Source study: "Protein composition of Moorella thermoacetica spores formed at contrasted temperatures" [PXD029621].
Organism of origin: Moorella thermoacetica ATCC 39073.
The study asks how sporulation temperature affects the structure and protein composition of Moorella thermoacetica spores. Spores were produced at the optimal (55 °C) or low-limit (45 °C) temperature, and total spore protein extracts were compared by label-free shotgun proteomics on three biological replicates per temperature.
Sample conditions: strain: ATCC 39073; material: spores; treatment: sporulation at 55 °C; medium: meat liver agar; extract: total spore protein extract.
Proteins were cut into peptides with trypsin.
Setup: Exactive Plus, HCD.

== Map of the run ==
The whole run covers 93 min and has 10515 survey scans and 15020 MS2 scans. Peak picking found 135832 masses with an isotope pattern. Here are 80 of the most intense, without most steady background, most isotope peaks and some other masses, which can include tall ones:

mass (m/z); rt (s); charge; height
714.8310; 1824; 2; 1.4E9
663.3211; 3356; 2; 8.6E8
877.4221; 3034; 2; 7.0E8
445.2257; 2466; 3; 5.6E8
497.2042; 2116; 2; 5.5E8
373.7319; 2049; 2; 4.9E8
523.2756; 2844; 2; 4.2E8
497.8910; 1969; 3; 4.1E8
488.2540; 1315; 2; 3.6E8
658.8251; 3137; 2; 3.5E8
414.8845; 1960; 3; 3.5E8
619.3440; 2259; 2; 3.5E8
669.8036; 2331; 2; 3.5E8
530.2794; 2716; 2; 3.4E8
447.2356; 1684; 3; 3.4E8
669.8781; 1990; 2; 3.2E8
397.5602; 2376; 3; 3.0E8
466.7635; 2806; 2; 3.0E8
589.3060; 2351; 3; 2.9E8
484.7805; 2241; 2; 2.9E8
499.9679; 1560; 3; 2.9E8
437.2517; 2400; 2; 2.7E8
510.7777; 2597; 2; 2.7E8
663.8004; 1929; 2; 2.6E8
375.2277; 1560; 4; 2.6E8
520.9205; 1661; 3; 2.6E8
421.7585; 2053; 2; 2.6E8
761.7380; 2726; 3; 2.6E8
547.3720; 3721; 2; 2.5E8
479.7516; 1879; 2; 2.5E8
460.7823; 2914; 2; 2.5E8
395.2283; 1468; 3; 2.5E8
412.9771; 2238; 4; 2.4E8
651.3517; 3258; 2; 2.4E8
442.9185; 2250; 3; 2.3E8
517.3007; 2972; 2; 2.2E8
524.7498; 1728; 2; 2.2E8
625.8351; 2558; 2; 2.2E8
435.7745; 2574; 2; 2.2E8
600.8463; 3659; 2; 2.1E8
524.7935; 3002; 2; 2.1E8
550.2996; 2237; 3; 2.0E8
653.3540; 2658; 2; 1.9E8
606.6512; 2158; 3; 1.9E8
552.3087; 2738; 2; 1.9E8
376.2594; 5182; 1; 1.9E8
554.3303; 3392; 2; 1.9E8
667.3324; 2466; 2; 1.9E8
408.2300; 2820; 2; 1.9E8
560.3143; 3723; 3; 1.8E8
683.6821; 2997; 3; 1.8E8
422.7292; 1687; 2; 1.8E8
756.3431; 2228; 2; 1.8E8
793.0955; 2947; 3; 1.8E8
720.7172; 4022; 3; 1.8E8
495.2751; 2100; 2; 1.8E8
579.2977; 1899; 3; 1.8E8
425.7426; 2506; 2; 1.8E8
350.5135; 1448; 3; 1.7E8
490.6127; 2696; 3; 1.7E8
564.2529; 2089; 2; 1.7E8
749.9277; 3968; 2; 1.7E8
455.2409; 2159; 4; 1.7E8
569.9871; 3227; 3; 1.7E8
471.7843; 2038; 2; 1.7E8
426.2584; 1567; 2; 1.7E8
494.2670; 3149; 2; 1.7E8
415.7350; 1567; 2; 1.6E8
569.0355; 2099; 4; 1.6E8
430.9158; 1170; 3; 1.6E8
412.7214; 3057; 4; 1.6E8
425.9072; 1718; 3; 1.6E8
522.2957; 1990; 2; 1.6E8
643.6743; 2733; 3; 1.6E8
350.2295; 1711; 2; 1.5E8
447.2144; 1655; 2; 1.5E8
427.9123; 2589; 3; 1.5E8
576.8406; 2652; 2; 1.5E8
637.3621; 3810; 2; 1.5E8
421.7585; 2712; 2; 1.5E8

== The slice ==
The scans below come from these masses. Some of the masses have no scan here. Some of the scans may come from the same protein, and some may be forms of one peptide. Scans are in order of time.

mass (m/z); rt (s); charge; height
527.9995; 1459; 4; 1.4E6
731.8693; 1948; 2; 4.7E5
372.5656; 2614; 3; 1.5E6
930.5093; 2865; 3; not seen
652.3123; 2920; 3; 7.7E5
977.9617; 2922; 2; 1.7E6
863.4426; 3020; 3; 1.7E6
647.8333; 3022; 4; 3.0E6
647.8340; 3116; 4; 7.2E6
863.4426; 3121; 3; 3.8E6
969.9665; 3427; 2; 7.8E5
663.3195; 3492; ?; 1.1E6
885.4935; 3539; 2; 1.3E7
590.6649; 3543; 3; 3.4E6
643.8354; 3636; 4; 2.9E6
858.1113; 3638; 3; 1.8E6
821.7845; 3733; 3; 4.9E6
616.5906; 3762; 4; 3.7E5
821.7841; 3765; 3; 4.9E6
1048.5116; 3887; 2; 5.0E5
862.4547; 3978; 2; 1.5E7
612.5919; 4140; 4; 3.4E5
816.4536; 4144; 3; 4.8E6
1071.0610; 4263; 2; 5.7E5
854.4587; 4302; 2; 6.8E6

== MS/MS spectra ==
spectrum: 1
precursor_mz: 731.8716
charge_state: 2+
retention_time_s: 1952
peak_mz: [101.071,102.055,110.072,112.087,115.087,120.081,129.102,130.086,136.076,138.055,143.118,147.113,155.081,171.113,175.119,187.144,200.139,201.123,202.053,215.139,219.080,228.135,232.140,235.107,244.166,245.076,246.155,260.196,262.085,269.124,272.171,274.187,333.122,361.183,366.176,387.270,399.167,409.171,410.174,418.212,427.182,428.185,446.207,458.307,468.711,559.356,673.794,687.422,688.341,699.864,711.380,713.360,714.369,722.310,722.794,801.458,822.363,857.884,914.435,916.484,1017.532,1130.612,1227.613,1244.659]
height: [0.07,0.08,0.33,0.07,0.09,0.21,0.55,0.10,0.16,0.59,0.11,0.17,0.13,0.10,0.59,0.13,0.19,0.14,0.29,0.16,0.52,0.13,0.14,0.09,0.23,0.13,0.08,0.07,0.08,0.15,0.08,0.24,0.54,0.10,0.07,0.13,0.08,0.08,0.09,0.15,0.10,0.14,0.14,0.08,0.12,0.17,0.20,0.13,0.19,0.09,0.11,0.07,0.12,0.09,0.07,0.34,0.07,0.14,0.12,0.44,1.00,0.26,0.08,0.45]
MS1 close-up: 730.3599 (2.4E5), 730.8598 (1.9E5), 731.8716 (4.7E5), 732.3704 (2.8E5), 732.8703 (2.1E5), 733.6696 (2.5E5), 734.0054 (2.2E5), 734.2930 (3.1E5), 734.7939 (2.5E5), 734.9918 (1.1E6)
Proposed peptide: AM[Oxidation]NLTDNQTAIVR
How sure: 99%
Peak labels:
1017.532  y9
175.119  y1
333.122  b3
219.080  b2
1244.659  y11
916.484  y8
801.458  y7
1130.612  y10
274.187  y2
200.139  internal-NL-CO
559.356  y5
215.139  internal-LT
269.124  b3-CH4SO
418.212  a4
446.207  b4
228.135  internal-NL
387.270  y3
187.144  internal-LT-CO
155.081  b2-CH4SO
262.085  internal-M[Oxidation]N
458.307  y4
101.071  immonium Q
112.087  immonium R-NH3

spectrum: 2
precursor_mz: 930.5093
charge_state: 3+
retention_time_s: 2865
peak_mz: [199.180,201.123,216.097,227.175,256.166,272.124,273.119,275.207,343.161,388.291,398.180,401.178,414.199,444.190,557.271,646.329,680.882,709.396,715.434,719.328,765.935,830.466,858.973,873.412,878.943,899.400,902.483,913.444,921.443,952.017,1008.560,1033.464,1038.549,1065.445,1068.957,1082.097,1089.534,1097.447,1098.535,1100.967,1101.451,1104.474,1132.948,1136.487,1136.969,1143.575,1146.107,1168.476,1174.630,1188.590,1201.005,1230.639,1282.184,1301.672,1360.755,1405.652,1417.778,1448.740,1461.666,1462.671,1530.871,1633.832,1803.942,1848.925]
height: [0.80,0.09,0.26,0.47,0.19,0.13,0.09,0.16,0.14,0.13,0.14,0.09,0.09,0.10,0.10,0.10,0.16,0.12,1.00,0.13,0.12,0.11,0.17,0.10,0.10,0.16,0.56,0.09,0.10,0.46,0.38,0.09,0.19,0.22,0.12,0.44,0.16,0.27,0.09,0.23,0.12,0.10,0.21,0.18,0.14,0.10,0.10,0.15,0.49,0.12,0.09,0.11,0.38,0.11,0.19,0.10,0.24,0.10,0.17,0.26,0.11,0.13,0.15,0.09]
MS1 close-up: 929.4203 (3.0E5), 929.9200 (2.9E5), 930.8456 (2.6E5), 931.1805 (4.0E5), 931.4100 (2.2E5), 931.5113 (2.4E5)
Proposed peptide: ILSQGQFLVSGEIGPPKHADPTEIKK
How sure: 99%
Peak labels:
715.434  y6
199.180  a2
902.483  y17(2+)
1174.630  y22(2+)
227.175  b2
952.017  y18(2+)
1082.097  y20(2+)
1008.560  y19(2+)
1282.184  y24(2+)
216.097  internal-SQ
1417.778  y13
1038.549  y9
1360.755  y12
858.973  y16(2+)
680.882  y12(2+)
275.207  y2
1803.942  y17
388.291  y3
765.935  y14(2+)
709.396  y13(2+)
1530.871  y14
830.466  y7
646.329  internal-PPKHAD
1146.107  y21(2+)
273.119  internal-SQG
201.123  internal-LS
401.178  internal-SQGQ

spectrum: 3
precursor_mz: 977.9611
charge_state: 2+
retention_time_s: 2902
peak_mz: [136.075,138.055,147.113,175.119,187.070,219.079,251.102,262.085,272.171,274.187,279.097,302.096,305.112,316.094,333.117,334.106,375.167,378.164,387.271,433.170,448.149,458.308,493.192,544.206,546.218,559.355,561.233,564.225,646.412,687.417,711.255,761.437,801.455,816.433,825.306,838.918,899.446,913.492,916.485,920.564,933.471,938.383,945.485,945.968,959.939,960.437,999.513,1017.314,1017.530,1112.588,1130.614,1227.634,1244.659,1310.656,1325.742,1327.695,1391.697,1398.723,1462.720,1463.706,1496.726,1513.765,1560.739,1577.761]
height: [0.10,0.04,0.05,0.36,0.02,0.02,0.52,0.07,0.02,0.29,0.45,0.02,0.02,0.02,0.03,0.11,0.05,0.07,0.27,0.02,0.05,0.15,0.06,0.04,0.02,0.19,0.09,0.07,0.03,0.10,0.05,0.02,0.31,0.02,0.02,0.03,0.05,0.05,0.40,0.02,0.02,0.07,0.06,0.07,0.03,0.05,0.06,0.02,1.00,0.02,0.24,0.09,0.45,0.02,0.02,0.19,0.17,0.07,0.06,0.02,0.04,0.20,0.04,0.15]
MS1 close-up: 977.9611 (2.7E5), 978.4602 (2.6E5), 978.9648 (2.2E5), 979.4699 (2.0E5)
Relative to scan 1, this peptide measures about 492.18 Da heavier. The peaks in common include scan 1's y3, y4, y5, y7, y8, y9, y10 and y11. Shifted by that mass: scan 1's b3 to 825.306 (b7 here), b4 to 938.383 (b8 here).
Proposed peptide: DYVDAM[Oxidation]NLTDNQTAIVR
How sure: 99%
Peak labels:
1017.530  y9
251.102  a2
279.097  b2
1244.659  y11
916.485  y8
175.119  y1
801.455  y7
274.187  y2
387.271  y3
1130.614  y10
1513.765  y14-CH4SO
1327.695  y12-CH4SO
559.355  y5
1391.697  y12
1577.761  y14
458.308  y4
334.106  internal-DAM[Oxidation]
687.417  y6
136.075  immonium Y
1227.634  y11-NH3
564.225  b5
1398.723  y13-CH4SO
938.383  b8
378.164  b3
262.085  internal-M[Oxidation]N
493.192  b4
999.513  y9-H2O
1462.720  y13
448.149  internal-DAM[Oxidation]N
375.167  internal-M[Oxidation]NL
899.446  y8-NH3
1560.739  y14-NH3
838.918  y15(2+)
825.306  b7
219.079  internal-AM[Oxidation]
187.070  internal-DA
546.218  b5-H2O

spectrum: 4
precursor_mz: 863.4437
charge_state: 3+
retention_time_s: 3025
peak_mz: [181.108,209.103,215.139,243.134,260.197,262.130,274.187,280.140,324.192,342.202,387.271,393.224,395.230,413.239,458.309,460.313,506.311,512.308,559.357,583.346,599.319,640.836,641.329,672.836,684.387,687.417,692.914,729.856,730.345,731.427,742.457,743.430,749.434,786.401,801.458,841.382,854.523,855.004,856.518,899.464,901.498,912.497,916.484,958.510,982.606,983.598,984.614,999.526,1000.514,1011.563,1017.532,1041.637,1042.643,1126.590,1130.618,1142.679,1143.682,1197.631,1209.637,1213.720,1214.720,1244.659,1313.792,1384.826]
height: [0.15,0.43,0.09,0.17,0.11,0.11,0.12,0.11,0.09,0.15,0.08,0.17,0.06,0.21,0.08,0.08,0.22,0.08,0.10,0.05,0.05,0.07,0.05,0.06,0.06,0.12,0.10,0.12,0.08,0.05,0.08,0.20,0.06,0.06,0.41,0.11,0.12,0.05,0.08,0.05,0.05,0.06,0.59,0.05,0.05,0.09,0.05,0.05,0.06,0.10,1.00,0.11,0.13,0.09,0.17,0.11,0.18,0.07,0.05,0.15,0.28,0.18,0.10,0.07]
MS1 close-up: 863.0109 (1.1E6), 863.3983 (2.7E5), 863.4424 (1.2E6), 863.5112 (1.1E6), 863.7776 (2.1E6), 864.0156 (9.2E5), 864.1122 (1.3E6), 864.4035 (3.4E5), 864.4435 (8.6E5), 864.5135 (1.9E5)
Relative to scan 3, this peptide measures about 633.40 Da heavier. Recurring here: scan 3's y4, y5, y6, y7, y8, y9, y10 and y11. Moved by the same mass: scan 3's b2 to 912.497 (b8 here), b3 to 1011.563 (b9 here), b4 to 1126.590 (b10 here), b5 to 1197.631 (b11 here).
Proposed peptide: HAALLKDYVDAM[Oxidation]NLTDNQTAIVR
How sure: 99%
Peak labels:
1017.532  y9
916.484  y8
209.103  b2
801.458  y7
506.311  b5
1244.659  y11
393.224  b4
1130.618  y10
181.108  a2
729.856  b13(2+)
687.417  y6
274.187  y2
280.140  b3
262.130  b3-H2O
559.357  y5
1011.563  b9
215.139  internal-LT
1126.590  b10
458.309  y4
387.271  y3
1197.631  b11
1000.514  y9-NH3
749.434  b7
912.497  b8
672.836  b12(2+)
786.401  b14(2+)
999.526  y9-H2O
899.464  y8-NH3
731.427  b7-H2O
599.319  b11(2+)
Apparently also in the isolation window: ELVAVATGKLPADTVIK, 2+, precursor 863.01. Ions: b2 243.134, y2 260.197, b3 342.202, b4 413.239, y4 460.313, b5 512.308, b6 583.346, y7 743.430, y8 856.518, y9 984.614, y10 1041.637, y11 1142.679, y12 1213.720

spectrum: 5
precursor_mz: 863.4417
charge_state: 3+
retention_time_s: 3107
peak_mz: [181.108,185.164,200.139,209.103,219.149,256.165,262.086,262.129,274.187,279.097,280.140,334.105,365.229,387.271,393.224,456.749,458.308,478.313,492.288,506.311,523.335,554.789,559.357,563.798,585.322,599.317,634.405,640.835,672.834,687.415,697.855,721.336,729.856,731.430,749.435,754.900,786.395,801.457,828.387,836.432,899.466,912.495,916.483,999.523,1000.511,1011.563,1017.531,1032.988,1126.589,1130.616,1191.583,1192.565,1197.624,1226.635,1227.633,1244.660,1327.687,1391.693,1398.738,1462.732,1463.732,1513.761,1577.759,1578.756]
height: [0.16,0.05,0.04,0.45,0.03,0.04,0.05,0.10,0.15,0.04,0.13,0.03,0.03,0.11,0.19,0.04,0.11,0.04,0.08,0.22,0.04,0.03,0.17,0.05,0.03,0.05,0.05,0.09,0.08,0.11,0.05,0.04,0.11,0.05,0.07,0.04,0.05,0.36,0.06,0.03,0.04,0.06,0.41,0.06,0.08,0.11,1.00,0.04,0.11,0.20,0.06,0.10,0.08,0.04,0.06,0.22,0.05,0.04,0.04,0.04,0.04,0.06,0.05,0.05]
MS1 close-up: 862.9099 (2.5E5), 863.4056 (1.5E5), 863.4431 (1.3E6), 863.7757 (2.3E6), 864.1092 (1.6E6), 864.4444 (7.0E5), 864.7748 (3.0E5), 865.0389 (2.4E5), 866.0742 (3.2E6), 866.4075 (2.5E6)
The same precursor as scan 4. Shared peaks include scan 4's y4, y5, y6, y7, y8, y9, y10 and y11.
Proposed peptide: HAALLKDYVDAM[Oxidation]NLTDNQTAIVR
How sure: 99%
Peak labels:
1017.531  y9
209.103  b2
916.483  y8
801.457  y7
1244.660  y11
506.311  b5
1130.616  y10
393.224  b4
559.357  y5
181.108  a2
274.187  y2
280.140  b3
387.271  y3
729.856  b13(2+)
458.308  y4
1011.563  b9
1126.589  b10
687.415  y6
262.129  b3-H2O
1000.511  y9-NH3
1197.624  b11
672.834  b12(2+)
749.435  b7
1227.633  y11-NH3
1513.761  y14-CH4SO
912.495  b8
999.523  y9-H2O
262.086  internal-M[Oxidation]N
634.405  b6
786.395  b14(2+)
563.798  b10(2+)
599.317  b11(2+)
1578.756  y14 iso1
1327.687  y12-CH4SO
1577.759  y14
899.466  y8-NH3
1398.738  y13-CH4SO
478.313  a5
1391.693  y12
1463.732  y13 iso1
256.165  internal-AAL
721.336  b13-NH3(2+)
456.749  b8(2+)
1462.732  y13
279.097  internal-DY
334.105  internal-DAM[Oxidation]
554.789  b10-H2O(2+)
365.229  a4

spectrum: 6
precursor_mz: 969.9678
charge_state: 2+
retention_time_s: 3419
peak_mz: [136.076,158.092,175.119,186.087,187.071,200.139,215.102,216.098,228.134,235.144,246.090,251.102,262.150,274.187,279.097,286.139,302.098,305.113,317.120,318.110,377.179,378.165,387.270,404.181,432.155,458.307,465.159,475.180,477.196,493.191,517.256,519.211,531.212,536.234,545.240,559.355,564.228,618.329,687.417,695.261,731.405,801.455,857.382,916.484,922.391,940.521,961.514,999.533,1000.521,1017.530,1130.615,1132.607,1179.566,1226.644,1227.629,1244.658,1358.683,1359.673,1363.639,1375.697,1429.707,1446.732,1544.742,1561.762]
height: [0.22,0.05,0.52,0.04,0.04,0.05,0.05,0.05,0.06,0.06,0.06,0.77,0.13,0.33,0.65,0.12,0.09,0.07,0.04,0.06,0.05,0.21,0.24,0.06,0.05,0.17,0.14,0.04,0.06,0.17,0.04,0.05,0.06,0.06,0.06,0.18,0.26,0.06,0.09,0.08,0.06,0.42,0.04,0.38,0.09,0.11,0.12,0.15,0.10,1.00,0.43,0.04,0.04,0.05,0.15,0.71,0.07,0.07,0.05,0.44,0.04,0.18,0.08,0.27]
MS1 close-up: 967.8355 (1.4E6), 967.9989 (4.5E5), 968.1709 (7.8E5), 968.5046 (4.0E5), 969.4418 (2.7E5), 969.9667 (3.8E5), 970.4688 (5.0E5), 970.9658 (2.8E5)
Against scan 3, this peptide measures about 15.99 Da lighter. The peaks in common include that scan's y4, y5, y6, y7, y8, y9, y10 and y11. Moved by the same mass: that scan's b8 to 922.391, y12 to 1375.697, y13 to 1446.732, y14 to 1561.762.
Proposed peptide: DYVDAMNLTDNQTAIVR
How sure: 99%
Peak labels:
1017.530  y9
251.102  a2
1244.658  y11
279.097  b2
175.119  y1
1375.697  y12
1130.615  y10
801.455  y7
916.484  y8
274.187  y2
1561.762  y14
564.228  b5
387.270  y3
136.076  immonium Y
378.165  b3
1446.732  y13
559.355  y5
458.307  y4
493.191  b4
1227.629  y11-NH3
286.139  internal-VDA
687.417  y6
922.391  b8
1544.742  y14-NH3
318.110  internal-DAM
246.090  internal-MN
536.234  a5
228.134  internal-NL
215.102  internal-VD
200.139  internal-NL-CO
1226.644  y11-H2O
432.155  internal-DAMN
158.092  y1-NH3
187.071  internal-DA
475.180  b4-H2O
1429.707  y13-NH3

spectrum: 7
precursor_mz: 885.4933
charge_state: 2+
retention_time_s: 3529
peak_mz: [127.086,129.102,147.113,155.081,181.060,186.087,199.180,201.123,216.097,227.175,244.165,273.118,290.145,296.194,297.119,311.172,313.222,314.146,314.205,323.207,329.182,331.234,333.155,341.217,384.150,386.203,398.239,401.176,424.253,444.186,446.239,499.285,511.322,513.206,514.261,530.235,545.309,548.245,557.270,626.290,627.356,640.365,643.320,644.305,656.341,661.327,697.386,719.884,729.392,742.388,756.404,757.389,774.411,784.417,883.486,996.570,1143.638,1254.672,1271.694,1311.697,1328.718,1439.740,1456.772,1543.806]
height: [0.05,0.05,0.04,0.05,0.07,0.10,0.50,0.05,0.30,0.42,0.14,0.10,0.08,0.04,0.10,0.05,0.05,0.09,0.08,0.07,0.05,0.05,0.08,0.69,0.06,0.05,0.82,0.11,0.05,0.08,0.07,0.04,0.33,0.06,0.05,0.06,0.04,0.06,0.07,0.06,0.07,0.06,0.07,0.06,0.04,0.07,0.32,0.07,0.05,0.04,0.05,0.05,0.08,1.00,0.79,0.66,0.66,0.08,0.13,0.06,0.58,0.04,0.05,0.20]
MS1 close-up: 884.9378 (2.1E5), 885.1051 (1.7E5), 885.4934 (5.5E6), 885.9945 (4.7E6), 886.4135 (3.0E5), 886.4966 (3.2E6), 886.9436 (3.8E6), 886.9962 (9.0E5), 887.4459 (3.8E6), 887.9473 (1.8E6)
Against scan 2, this peptide measures about 1019.53 Da lighter. Shared peaks include that scan's b2. Shifted by that mass: scan 2's y12 to 341.217 (y3 here), y13 to 398.239 (y4 here), y17 to 784.417 (y8 here).
Proposed peptide: ILSQGQFLVSGEIGPPK
How sure: 99%
Peak labels:
784.417  y8
398.239  y4
883.486  y9
341.217  y3
996.570  y10
1143.638  y11
1328.718  y13
199.180  a2
227.175  b2
511.322  y5
697.386  y7
216.097  internal-SQ
1543.806  y15
244.165  y2
1271.694  y12
401.176  internal-SQGQ
186.087  internal-QG
273.118  internal-SQG
314.146  internal-QGQ
333.155  internal-GQF
314.205  b3
1254.672  y12-NH3
774.411  b7
323.207  y3-H2O
719.884  y14-H2O(2+)
446.239  internal-GQFL
1311.697  y13-NH3
640.365  y6
757.389  b7-NH3
424.253  b4-H2O
201.123  internal-LS
129.102  y1-H2O
386.203  internal-LSQG
311.172  internal-LSQ-H2O
329.182  internal-LSQ
1456.772  y14
155.081  internal-GP
756.404  b7-H2O
127.086  internal-GP-CO
499.285  b5
147.113  y1
296.194  b3-H2O
1439.740  y14-NH3

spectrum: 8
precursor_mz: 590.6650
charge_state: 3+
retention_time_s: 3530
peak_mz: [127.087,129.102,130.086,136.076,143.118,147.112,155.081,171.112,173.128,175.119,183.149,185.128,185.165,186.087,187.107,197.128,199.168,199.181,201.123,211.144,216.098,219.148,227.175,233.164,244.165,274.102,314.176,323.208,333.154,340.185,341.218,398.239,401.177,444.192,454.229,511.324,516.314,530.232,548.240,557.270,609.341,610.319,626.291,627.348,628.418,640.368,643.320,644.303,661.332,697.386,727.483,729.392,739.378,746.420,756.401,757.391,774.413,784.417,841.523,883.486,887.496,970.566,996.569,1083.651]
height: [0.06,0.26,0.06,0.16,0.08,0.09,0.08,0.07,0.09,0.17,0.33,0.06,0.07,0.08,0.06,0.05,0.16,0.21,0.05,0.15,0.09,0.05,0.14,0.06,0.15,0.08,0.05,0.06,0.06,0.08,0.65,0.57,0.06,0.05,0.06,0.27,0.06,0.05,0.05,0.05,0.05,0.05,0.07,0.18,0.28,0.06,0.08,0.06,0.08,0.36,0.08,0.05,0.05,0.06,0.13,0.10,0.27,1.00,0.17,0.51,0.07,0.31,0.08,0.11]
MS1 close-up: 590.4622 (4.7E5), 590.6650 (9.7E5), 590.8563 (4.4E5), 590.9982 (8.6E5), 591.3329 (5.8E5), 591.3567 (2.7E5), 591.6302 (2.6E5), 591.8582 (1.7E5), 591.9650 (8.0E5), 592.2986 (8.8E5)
The same neutral mass as scan 7, in a different charge state and at about the same time. Shared peaks include that scan's y3, y4, y5, y6, y7, y8, y9 and y10.
Proposed peptide: ILSQGQFLVSGEIGPPK
How sure: 99%
Peak labels:
784.417  y8
341.218  y3
398.239  y4
883.486  y9
697.386  y7
774.413  b7
511.324  y5
129.102  y1-H2O
199.181  a2
627.348  b6
244.165  y2
227.175  b2
756.401  b7-H2O
757.391  b7-NH3
147.112  y1
216.098  internal-SQ
173.128  internal-LS-CO
186.087  internal-QG
996.569  y10
155.081  internal-GP
274.102  internal-SGE
887.496  b8
171.112  y3(2+)
640.368  y6
746.420  a7
187.107  internal-VS
333.154  internal-GQF
130.086  y1-NH3
401.177  internal-SQGQ
127.087  internal-GP-CO
323.208  y3-H2O
610.319  b6-NH3
201.123  internal-LS

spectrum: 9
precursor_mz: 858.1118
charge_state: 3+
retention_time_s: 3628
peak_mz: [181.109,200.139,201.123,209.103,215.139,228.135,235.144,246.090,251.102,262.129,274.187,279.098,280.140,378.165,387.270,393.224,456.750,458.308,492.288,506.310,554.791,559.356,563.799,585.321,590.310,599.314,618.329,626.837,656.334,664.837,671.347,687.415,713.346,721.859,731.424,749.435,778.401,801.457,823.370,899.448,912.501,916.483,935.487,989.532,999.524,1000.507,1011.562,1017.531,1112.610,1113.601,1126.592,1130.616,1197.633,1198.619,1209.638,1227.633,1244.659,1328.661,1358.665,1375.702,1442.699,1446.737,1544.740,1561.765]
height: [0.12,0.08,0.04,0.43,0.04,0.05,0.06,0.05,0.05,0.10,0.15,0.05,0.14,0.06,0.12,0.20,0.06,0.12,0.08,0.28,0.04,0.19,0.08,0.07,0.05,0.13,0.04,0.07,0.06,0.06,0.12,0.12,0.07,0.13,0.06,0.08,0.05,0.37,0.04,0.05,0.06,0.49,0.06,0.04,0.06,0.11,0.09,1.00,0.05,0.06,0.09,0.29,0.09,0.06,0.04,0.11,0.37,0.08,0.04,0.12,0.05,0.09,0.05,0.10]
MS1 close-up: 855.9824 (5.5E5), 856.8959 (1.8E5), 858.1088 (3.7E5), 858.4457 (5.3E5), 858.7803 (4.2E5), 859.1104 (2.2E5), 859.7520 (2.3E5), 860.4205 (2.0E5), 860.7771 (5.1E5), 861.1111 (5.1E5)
Relative to scan 5, the neutral mass is about 15.99 Da lighter. Shared peaks include that scan's y4, y5, y6, y7, y8, y9, y10 and y11. Moved by the same mass, divided by the ion's charge: scan 5's b12(2+) to 664.837, b13(2+) to 721.859, b14(2+) to 778.401, y12 to 1375.702, y13 to 1446.737.
Proposed peptide: HAALLKDYVDAMNLTDNQTAIVR
How sure: 99%
Peak labels:
1017.531  y9
916.483  y8
209.103  b2
801.457  y7
1244.659  y11
1130.616  y10
506.310  b5
393.224  b4
559.356  y5
274.187  y2
280.140  b3
599.314  b11(2+)
721.859  b13(2+)
687.415  y6
181.109  a2
1375.702  y12
387.270  y3
458.308  y4
1000.507  y9-NH3
1227.633  y11-NH3
262.129  b3-H2O
1561.765  y14
1126.592  b10
1011.562  b9
1446.737  y13
1197.633  b11
563.799  b10(2+)
200.139  internal-NL-CO
749.435  b7
1328.661  b12
713.346  b13-NH3(2+)
912.501  b8
664.837  b12(2+)
378.165  internal-DYV
456.750  b8(2+)
731.424  b7-H2O
999.524  y9-H2O
251.102  internal-DY-CO
279.098  internal-DY
1112.610  y10-H2O
590.310  b11-H2O(2+)
1442.699  b13
1544.740  y14-NH3
246.090  internal-MN
778.401  b14(2+)
228.135  internal-NL
215.139  internal-LT
1358.665  y12-NH3
554.791  b10-H2O(2+)

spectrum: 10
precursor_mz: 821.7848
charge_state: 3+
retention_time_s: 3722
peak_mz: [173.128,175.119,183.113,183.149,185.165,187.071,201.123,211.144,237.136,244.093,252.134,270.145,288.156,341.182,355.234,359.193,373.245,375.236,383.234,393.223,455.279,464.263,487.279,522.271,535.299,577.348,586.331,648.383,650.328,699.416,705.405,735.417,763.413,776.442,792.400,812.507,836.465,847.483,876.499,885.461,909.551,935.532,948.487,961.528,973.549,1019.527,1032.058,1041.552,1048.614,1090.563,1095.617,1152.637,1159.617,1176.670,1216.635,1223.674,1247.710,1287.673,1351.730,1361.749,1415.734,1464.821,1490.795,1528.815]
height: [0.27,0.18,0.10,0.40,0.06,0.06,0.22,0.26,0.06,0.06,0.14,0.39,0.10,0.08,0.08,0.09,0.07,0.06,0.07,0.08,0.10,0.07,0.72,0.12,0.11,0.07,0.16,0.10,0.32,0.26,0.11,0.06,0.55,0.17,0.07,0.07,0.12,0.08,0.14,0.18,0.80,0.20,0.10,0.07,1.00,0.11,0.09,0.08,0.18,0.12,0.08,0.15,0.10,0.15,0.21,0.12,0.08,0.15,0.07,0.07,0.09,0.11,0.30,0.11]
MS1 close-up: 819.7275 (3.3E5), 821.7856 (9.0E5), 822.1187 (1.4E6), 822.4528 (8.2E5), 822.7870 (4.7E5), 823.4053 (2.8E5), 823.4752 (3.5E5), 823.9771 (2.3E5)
Proposed peptide: LSSIAAGVHVLQAGGEPIIQM[Oxidation]TVR
How sure: 99%
Peak labels:
973.549  y8
909.551  y8-CH4SO
487.279  y8(2+)
763.413  y6
183.149  internal-PI-CO
270.145  b3-H2O
650.328  y5
1490.795  b16
173.128  a2
699.416  y6-CH4SO
211.144  internal-PI
201.123  b2
1216.635  y11
935.532  b10
175.119  y1
1048.614  b11
586.331  y5-CH4SO
1152.637  y11-CH4SO
1287.673  y12
1176.670  b12
876.499  y7
1223.674  y12-CH4SO
836.465  b9
522.271  y4
1528.815  y14
1464.821  y14-CH4SO
183.113  b2-H2O
1159.617  y10
455.279  y8-CH4SO(2+)
288.156  b3
1415.734  y13
359.193  internal-SSIA
1032.058  y20(2+)
1247.710  b13
1095.617  y10-CH4SO
355.234  internal-IIQ
393.223  internal-GVHV
1351.730  y13-CH4SO
1361.749  b15
187.071  internal-GE
237.136  internal-VH
375.236  y3
244.093  internal-GGE

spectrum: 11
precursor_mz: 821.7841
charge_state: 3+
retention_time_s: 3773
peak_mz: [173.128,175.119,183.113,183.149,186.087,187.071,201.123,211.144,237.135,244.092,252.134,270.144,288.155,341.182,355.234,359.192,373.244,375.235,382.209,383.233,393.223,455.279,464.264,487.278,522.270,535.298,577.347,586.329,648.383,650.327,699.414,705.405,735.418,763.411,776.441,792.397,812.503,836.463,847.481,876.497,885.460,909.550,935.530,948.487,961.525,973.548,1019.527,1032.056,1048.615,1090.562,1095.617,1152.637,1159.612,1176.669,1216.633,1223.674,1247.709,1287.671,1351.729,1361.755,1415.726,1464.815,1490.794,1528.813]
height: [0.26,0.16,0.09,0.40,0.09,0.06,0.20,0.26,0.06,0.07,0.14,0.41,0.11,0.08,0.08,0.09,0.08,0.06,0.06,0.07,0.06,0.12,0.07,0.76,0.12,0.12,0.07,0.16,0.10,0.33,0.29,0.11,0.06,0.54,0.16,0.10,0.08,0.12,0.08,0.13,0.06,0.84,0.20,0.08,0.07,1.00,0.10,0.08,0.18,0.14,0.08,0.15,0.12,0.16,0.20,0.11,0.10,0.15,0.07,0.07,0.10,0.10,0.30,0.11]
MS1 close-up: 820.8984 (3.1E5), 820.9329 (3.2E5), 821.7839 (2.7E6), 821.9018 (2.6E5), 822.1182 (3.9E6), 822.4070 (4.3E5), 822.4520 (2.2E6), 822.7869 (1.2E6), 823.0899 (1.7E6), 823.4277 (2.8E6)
Same precursor as scan 10. The peaks in common include scan 10's y8, y8(2+), y10, y11, y12, y13, y14 and y20(2+).
Proposed peptide: LSSIAAGVHVLQAGGEPIIQM[Oxidation]TVR
How sure: 99%
Peak labels:
973.548  y8
909.550  y8-CH4SO
487.278  y8(2+)
763.411  y6
270.144  b3-H2O
183.149  internal-PI-CO
650.327  y5
1490.794  b16
699.414  y6-CH4SO
211.144  internal-PI
173.128  a2
935.530  b10
201.123  b2
1216.633  y11
1048.615  b11
175.119  y1
586.329  y5-CH4SO
1176.669  b12
1152.637  y11-CH4SO
1287.671  y12
876.497  y7
836.463  b9
455.279  y8-CH4SO(2+)
522.270  y4
1159.612  y10
1528.813  y14
1223.674  y12-CH4SO
288.155  b3
1464.815  y14-CH4SO
1415.726  y13
1247.709  b13
183.113  b2-H2O
359.192  internal-SSIA
186.087  internal-AGG
355.234  internal-IIQ
1095.617  y10-CH4SO
1032.056  y20(2+)
812.503  y7-CH4SO
1351.729  y13-CH4SO
244.092  internal-GGE
1361.755  b15
187.071  internal-GE
237.135  internal-VH
393.223  internal-GVHV
382.209  y6(2+)
375.235  y3

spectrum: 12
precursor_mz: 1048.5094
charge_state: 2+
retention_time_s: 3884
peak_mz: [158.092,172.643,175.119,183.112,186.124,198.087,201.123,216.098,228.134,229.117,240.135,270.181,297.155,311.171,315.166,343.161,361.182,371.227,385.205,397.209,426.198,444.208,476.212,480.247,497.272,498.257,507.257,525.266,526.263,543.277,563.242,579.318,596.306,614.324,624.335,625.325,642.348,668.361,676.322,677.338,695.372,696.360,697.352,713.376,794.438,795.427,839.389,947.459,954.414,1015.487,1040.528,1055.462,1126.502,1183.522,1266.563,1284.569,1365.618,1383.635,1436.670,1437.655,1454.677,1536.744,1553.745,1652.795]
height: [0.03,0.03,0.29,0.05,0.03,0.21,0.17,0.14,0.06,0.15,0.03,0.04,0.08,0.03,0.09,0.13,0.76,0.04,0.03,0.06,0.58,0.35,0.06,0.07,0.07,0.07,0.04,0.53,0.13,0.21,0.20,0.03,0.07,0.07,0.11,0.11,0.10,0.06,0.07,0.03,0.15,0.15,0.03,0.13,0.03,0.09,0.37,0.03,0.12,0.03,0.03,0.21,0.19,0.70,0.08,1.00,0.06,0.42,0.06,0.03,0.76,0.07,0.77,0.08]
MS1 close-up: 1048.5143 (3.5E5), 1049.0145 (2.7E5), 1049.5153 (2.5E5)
Proposed peptide: DLNTVVAVTGATDYISDGER
How sure: 99%
Peak labels:
1284.569  y12
1553.745  y15
1454.677  y14
361.182  y3
1183.522  y11
426.198  b4-H2O
525.266  b5-H2O
1383.635  y13
839.389  y7
444.208  b4
175.119  y1
543.277  b5
1055.462  y9
198.087  internal-NT-H2O
563.242  y5
1126.502  y10
201.123  a2
696.360  b7-NH3
229.117  b2
695.372  b7-H2O
216.098  internal-NT
713.376  b7
343.161  b3
954.414  y8
624.335  b6-H2O
625.325  b6-NH3
642.348  b6
315.166  a3
795.427  b8-NH3
1652.795  y16
1266.563  y12-H2O
676.322  y6
1436.670  y14-H2O
1365.618  y13-H2O
228.134  internal-LN
476.212  y4
270.181  internal-VVA
371.227  internal-TVVA
158.092  y1-NH3
1437.655  y14-NH3
794.438  b8-H2O

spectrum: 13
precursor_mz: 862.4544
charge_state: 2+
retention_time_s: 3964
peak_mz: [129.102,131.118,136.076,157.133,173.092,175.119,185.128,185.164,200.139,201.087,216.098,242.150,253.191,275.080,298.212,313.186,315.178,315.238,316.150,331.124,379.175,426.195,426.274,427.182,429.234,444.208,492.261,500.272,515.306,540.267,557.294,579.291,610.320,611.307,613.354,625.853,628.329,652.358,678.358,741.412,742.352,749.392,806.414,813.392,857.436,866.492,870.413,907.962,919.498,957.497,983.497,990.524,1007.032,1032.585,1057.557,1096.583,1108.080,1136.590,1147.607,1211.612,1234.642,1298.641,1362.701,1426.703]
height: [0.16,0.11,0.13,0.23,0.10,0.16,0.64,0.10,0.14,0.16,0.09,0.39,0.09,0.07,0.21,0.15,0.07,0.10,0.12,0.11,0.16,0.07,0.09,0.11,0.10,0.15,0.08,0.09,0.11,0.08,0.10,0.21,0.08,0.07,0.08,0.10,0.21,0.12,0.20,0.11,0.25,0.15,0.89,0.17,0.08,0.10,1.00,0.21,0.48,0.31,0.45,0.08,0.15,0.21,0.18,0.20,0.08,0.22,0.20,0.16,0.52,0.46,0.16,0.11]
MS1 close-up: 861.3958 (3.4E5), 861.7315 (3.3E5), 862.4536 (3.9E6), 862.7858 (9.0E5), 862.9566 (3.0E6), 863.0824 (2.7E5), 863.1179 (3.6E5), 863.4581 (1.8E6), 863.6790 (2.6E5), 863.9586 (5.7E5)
Proposed peptide: IALQSDLLGAYSLGM[Oxidation]R
How sure: 50%
Also possible: IAIQSDLLGAYSLGM[Oxidation]R, 50%
The sequence fits with Ile and with Leu.
Peak labels (best match):
870.413  y8
806.414  y8-CH4SO
185.128  b2
1234.642  y12-CH4SO
919.498  y9-CH4SO
1298.641  y12
983.497  y9
242.150  internal-LQ
742.352  y6
157.133  a2
628.329  b6
1032.585  y10-CH4SO
579.291  y5
298.212  b3
1147.607  y11-CH4SO
1096.583  y10
678.358  y6-CH4SO
813.392  y7
1211.612  y11
1362.701  y13-CH4SO
379.175  y3
175.119  y1
444.208  internal-LQSD
749.392  y7-CH4SO
313.186  internal-ALQ
136.076  immonium Y
316.150  internal-SDL
331.124  internal-QSD
741.412  b7
1426.703  y13
429.234  internal-SDLL
426.274  b4
216.098  internal-QS
610.320  b6-H2O
492.261  y4
611.307  b6-NH3
315.178  y3-CH4SO

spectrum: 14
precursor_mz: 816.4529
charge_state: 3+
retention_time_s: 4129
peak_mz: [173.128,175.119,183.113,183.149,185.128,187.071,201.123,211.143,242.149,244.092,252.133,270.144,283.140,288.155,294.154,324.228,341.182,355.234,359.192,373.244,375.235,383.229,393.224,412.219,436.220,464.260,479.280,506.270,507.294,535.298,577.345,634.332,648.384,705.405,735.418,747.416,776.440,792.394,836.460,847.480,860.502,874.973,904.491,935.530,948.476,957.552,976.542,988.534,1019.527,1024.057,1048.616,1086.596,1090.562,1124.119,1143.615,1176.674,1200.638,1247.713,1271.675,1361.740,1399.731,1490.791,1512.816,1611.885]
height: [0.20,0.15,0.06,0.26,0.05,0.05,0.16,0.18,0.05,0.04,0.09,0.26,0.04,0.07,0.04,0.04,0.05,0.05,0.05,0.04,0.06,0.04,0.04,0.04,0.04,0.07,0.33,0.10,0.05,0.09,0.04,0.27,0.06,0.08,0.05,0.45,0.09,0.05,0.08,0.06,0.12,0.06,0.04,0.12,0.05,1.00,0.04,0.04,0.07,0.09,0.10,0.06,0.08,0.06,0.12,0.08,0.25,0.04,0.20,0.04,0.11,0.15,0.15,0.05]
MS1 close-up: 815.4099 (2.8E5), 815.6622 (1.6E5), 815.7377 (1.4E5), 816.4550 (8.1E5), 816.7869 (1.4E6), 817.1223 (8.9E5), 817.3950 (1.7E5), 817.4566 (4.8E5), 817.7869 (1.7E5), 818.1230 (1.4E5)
Against scan 11, this peptide measures about 15.99 Da lighter. Shared peaks include that scan's b10, b11, b12, b13, b15, b16, y1 and y3. Shifted by that mass: that scan's y4 to 506.270, y5 to 634.332, y6 to 747.416, y7 to 860.502, y8 to 957.552.
Proposed peptide: LSSIAAGVHVLQAGGEPIIQMTVR
How sure: 99%
Peak labels:
957.552  y8
747.416  y6
479.280  y8(2+)
634.332  y5
270.144  b3-H2O
183.149  internal-PI-CO
1200.638  y11
1271.675  y12
173.128  a2
211.143  internal-PI
201.123  b2
1490.791  b16
1512.816  y14
175.119  y1
860.502  y7
1143.615  y10
935.530  b10
1399.731  y13
506.270  y4
1048.616  b11
1024.057  y20(2+)
1176.674  b12
836.460  b9
288.155  b3
1086.596  y9
183.113  b2-H2O
375.235  y3
874.973  y16(2+)
1124.119  y22(2+)
355.234  internal-IIQ
242.149  internal-LQ
1611.885  y15
185.128  internal-IA
359.192  internal-SSIA
187.071  internal-GE
383.229  b4-H2O
988.534  y19(2+)
1247.713  b13
294.154  internal-GVH
324.228  internal-PII
244.092  internal-GGE
1361.740  b15
393.224  internal-GVHV

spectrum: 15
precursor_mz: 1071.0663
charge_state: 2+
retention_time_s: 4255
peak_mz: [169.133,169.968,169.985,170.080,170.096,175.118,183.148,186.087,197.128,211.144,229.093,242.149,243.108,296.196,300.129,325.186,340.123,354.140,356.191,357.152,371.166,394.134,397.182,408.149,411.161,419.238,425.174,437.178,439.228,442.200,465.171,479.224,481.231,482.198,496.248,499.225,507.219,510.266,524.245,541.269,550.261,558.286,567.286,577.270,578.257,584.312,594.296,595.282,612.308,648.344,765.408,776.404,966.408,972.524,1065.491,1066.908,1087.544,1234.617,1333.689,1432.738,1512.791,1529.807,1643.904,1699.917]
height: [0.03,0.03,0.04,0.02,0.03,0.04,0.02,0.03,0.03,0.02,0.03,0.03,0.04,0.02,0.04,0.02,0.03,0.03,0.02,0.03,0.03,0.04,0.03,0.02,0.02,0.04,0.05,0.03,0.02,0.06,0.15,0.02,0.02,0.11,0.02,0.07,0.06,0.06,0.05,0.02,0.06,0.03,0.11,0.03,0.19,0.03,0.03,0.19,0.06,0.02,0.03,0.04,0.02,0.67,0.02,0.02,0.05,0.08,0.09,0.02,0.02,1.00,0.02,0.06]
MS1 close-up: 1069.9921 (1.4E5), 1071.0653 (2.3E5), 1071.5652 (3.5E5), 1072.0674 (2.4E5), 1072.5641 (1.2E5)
Proposed peptide: AANNAGIPVVFDPVGAGATPFR
How sure: 90%
Peak labels:
1529.807  y15
972.524  y10
595.282  b7-NH3
482.198  b6-NH3
1333.689  y13
1234.617  y12
499.225  b6
1699.917  y17
442.200  b5
612.308  b7
425.174  b5-NH3
1087.544  y11
175.118  y1
419.238  y3
300.129  internal-ANN
243.108  internal-NAG
776.404  y8
186.087  internal-AN
584.312  a7
197.128  internal-PV
357.152  internal-NNAG
558.286  internal-PVVFD
242.149  internal-AGI
169.133  internal-PV-CO
594.296  b7-H2O
371.166  b4
229.093  internal-NN
354.140  b4-NH3
765.408  y15(2+)
211.144  internal-IP
296.196  internal-PVV
648.344  y6
356.191  internal-NAGI
183.148  internal-IP-CO
325.186  internal-PVGA
1512.791  y15-NH3

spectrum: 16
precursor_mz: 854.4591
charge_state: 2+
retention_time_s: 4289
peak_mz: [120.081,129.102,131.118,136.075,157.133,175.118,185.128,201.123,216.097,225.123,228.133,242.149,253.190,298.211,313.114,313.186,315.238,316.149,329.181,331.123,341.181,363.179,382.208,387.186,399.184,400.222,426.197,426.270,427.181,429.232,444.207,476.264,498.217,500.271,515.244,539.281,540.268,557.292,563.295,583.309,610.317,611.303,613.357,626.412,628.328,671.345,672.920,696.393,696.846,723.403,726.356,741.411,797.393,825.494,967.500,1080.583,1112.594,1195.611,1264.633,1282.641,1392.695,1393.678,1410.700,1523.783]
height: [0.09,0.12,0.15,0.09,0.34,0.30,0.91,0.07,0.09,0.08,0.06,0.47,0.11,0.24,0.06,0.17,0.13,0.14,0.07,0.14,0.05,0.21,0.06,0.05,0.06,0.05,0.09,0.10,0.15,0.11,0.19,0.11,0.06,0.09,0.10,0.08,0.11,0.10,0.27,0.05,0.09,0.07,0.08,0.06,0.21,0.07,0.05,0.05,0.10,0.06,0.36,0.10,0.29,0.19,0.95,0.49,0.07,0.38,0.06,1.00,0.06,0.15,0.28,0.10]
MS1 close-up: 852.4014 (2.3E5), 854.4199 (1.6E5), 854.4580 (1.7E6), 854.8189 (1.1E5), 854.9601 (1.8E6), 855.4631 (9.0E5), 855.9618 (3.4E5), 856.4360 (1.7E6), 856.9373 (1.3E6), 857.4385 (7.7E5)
Proposed peptide: IALQSDLLGAYSLGMR
How sure: 50%
Also possible: IAIQSDLLGAYSLGMR, 50%
The sequence fits with Ile and with Leu.
Peak labels (best match):
1282.641  y12
967.500  y9
185.128  b2
1080.583  y10
242.149  internal-LQ
1195.611  y11
726.356  y6
157.133  a2
175.118  y1
797.393  y7
1410.700  y13
563.295  y5
298.211  b3
363.179  y3
628.328  b6
444.207  internal-LQSD
313.186  internal-ALQ
1393.678  y13-NH3
331.123  internal-QSD
316.149  internal-SDL
429.232  internal-SDLL
476.264  y4
696.846  y13-H2O(2+)
1523.783  y14
426.270  b4
741.411  b7
136.075  immonium Y
216.097  internal-QS
610.317  b6-H2O
329.181  internal-LQS
611.303  b6-NH3
201.123  internal-SL
313.114  internal-QSD-H2O
1264.633  y12-H2O
723.403  b7-H2O
1392.695  y13-H2O

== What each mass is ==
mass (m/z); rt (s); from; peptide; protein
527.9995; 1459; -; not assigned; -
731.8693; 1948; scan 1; AM[Oxidation]NLTDNQTAIVR; Methylenetetrahydrofolate reductase (Q2RJ84)
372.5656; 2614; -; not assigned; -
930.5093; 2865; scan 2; ILSQGQFLVSGEIGPPKHADPTEIKK; Methylenetetrahydrofolate reductase (Q2RJ84)
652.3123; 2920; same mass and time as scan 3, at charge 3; DYVDAM[Oxidation]NLTDNQTAIVR; Methylenetetrahydrofolate reductase (Q2RJ84)
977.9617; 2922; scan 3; DYVDAM[Oxidation]NLTDNQTAIVR; Methylenetetrahydrofolate reductase (Q2RJ84)
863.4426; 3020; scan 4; HAALLKDYVDAM[Oxidation]NLTDNQTAIVR; Methylenetetrahydrofolate reductase (Q2RJ84)
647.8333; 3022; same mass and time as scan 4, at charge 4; HAALLKDYVDAM[Oxidation]NLTDNQTAIVR; Methylenetetrahydrofolate reductase (Q2RJ84)
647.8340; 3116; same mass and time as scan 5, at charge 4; HAALLKDYVDAM[Oxidation]NLTDNQTAIVR; Methylenetetrahydrofolate reductase (Q2RJ84)
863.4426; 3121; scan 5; HAALLKDYVDAM[Oxidation]NLTDNQTAIVR; Methylenetetrahydrofolate reductase (Q2RJ84)
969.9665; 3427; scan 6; DYVDAMNLTDNQTAIVR; Methylenetetrahydrofolate reductase (Q2RJ84)
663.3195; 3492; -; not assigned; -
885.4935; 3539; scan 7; ILSQGQFLVSGEIGPPK; Methylenetetrahydrofolate reductase (Q2RJ84)
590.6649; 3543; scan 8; ILSQGQFLVSGEIGPPK; Methylenetetrahydrofolate reductase (Q2RJ84)
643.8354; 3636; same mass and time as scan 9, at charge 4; HAALLKDYVDAMNLTDNQTAIVR; Methylenetetrahydrofolate reductase (Q2RJ84)
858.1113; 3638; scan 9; HAALLKDYVDAMNLTDNQTAIVR; Methylenetetrahydrofolate reductase (Q2RJ84)
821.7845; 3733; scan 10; LSSIAAGVHVLQAGGEPIIQM[Oxidation]TVR; Methylenetetrahydrofolate reductase (Q2RJ84)
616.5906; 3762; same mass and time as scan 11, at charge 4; LSSIAAGVHVLQAGGEPIIQM[Oxidation]TVR; Methylenetetrahydrofolate reductase (Q2RJ84)
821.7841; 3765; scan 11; LSSIAAGVHVLQAGGEPIIQM[Oxidation]TVR; Methylenetetrahydrofolate reductase (Q2RJ84)
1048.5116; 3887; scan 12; DLNTVVAVTGATDYISDGER; thiM
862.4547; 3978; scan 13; IALQSDLLGAYSLGM[Oxidation]R (I or L uncertain); Methylenetetrahydrofolate reductase (Q2RJ84)
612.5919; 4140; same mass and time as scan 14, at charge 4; LSSIAAGVHVLQAGGEPIIQMTVR; Methylenetetrahydrofolate reductase (Q2RJ84)
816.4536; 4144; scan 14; LSSIAAGVHVLQAGGEPIIQMTVR; Methylenetetrahydrofolate reductase (Q2RJ84)
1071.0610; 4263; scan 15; AANNAGIPVVFDPVGAGATPFR; thiM
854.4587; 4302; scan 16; IALQSDLLGAYSLGMR (I or L uncertain); Methylenetetrahydrofolate reductase (Q2RJ84)

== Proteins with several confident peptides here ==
- Scans 1, 2, 3, 4, 5, 6, 7, 8, 9, 10, 11, 13, 14 and 16: 7 peptides of Methylenetetrahydrofolate reductase (Moth_1191, Q2RJ84). These scans cover residues 9-81 and 86-101 of its 306 residues.
- Scans 12 and 15: 2 peptides of Hydroxyethylthiazole kinase (thiM, Q2RGX6). These scans cover residues 84-105 and 160-179 of its 267 residues.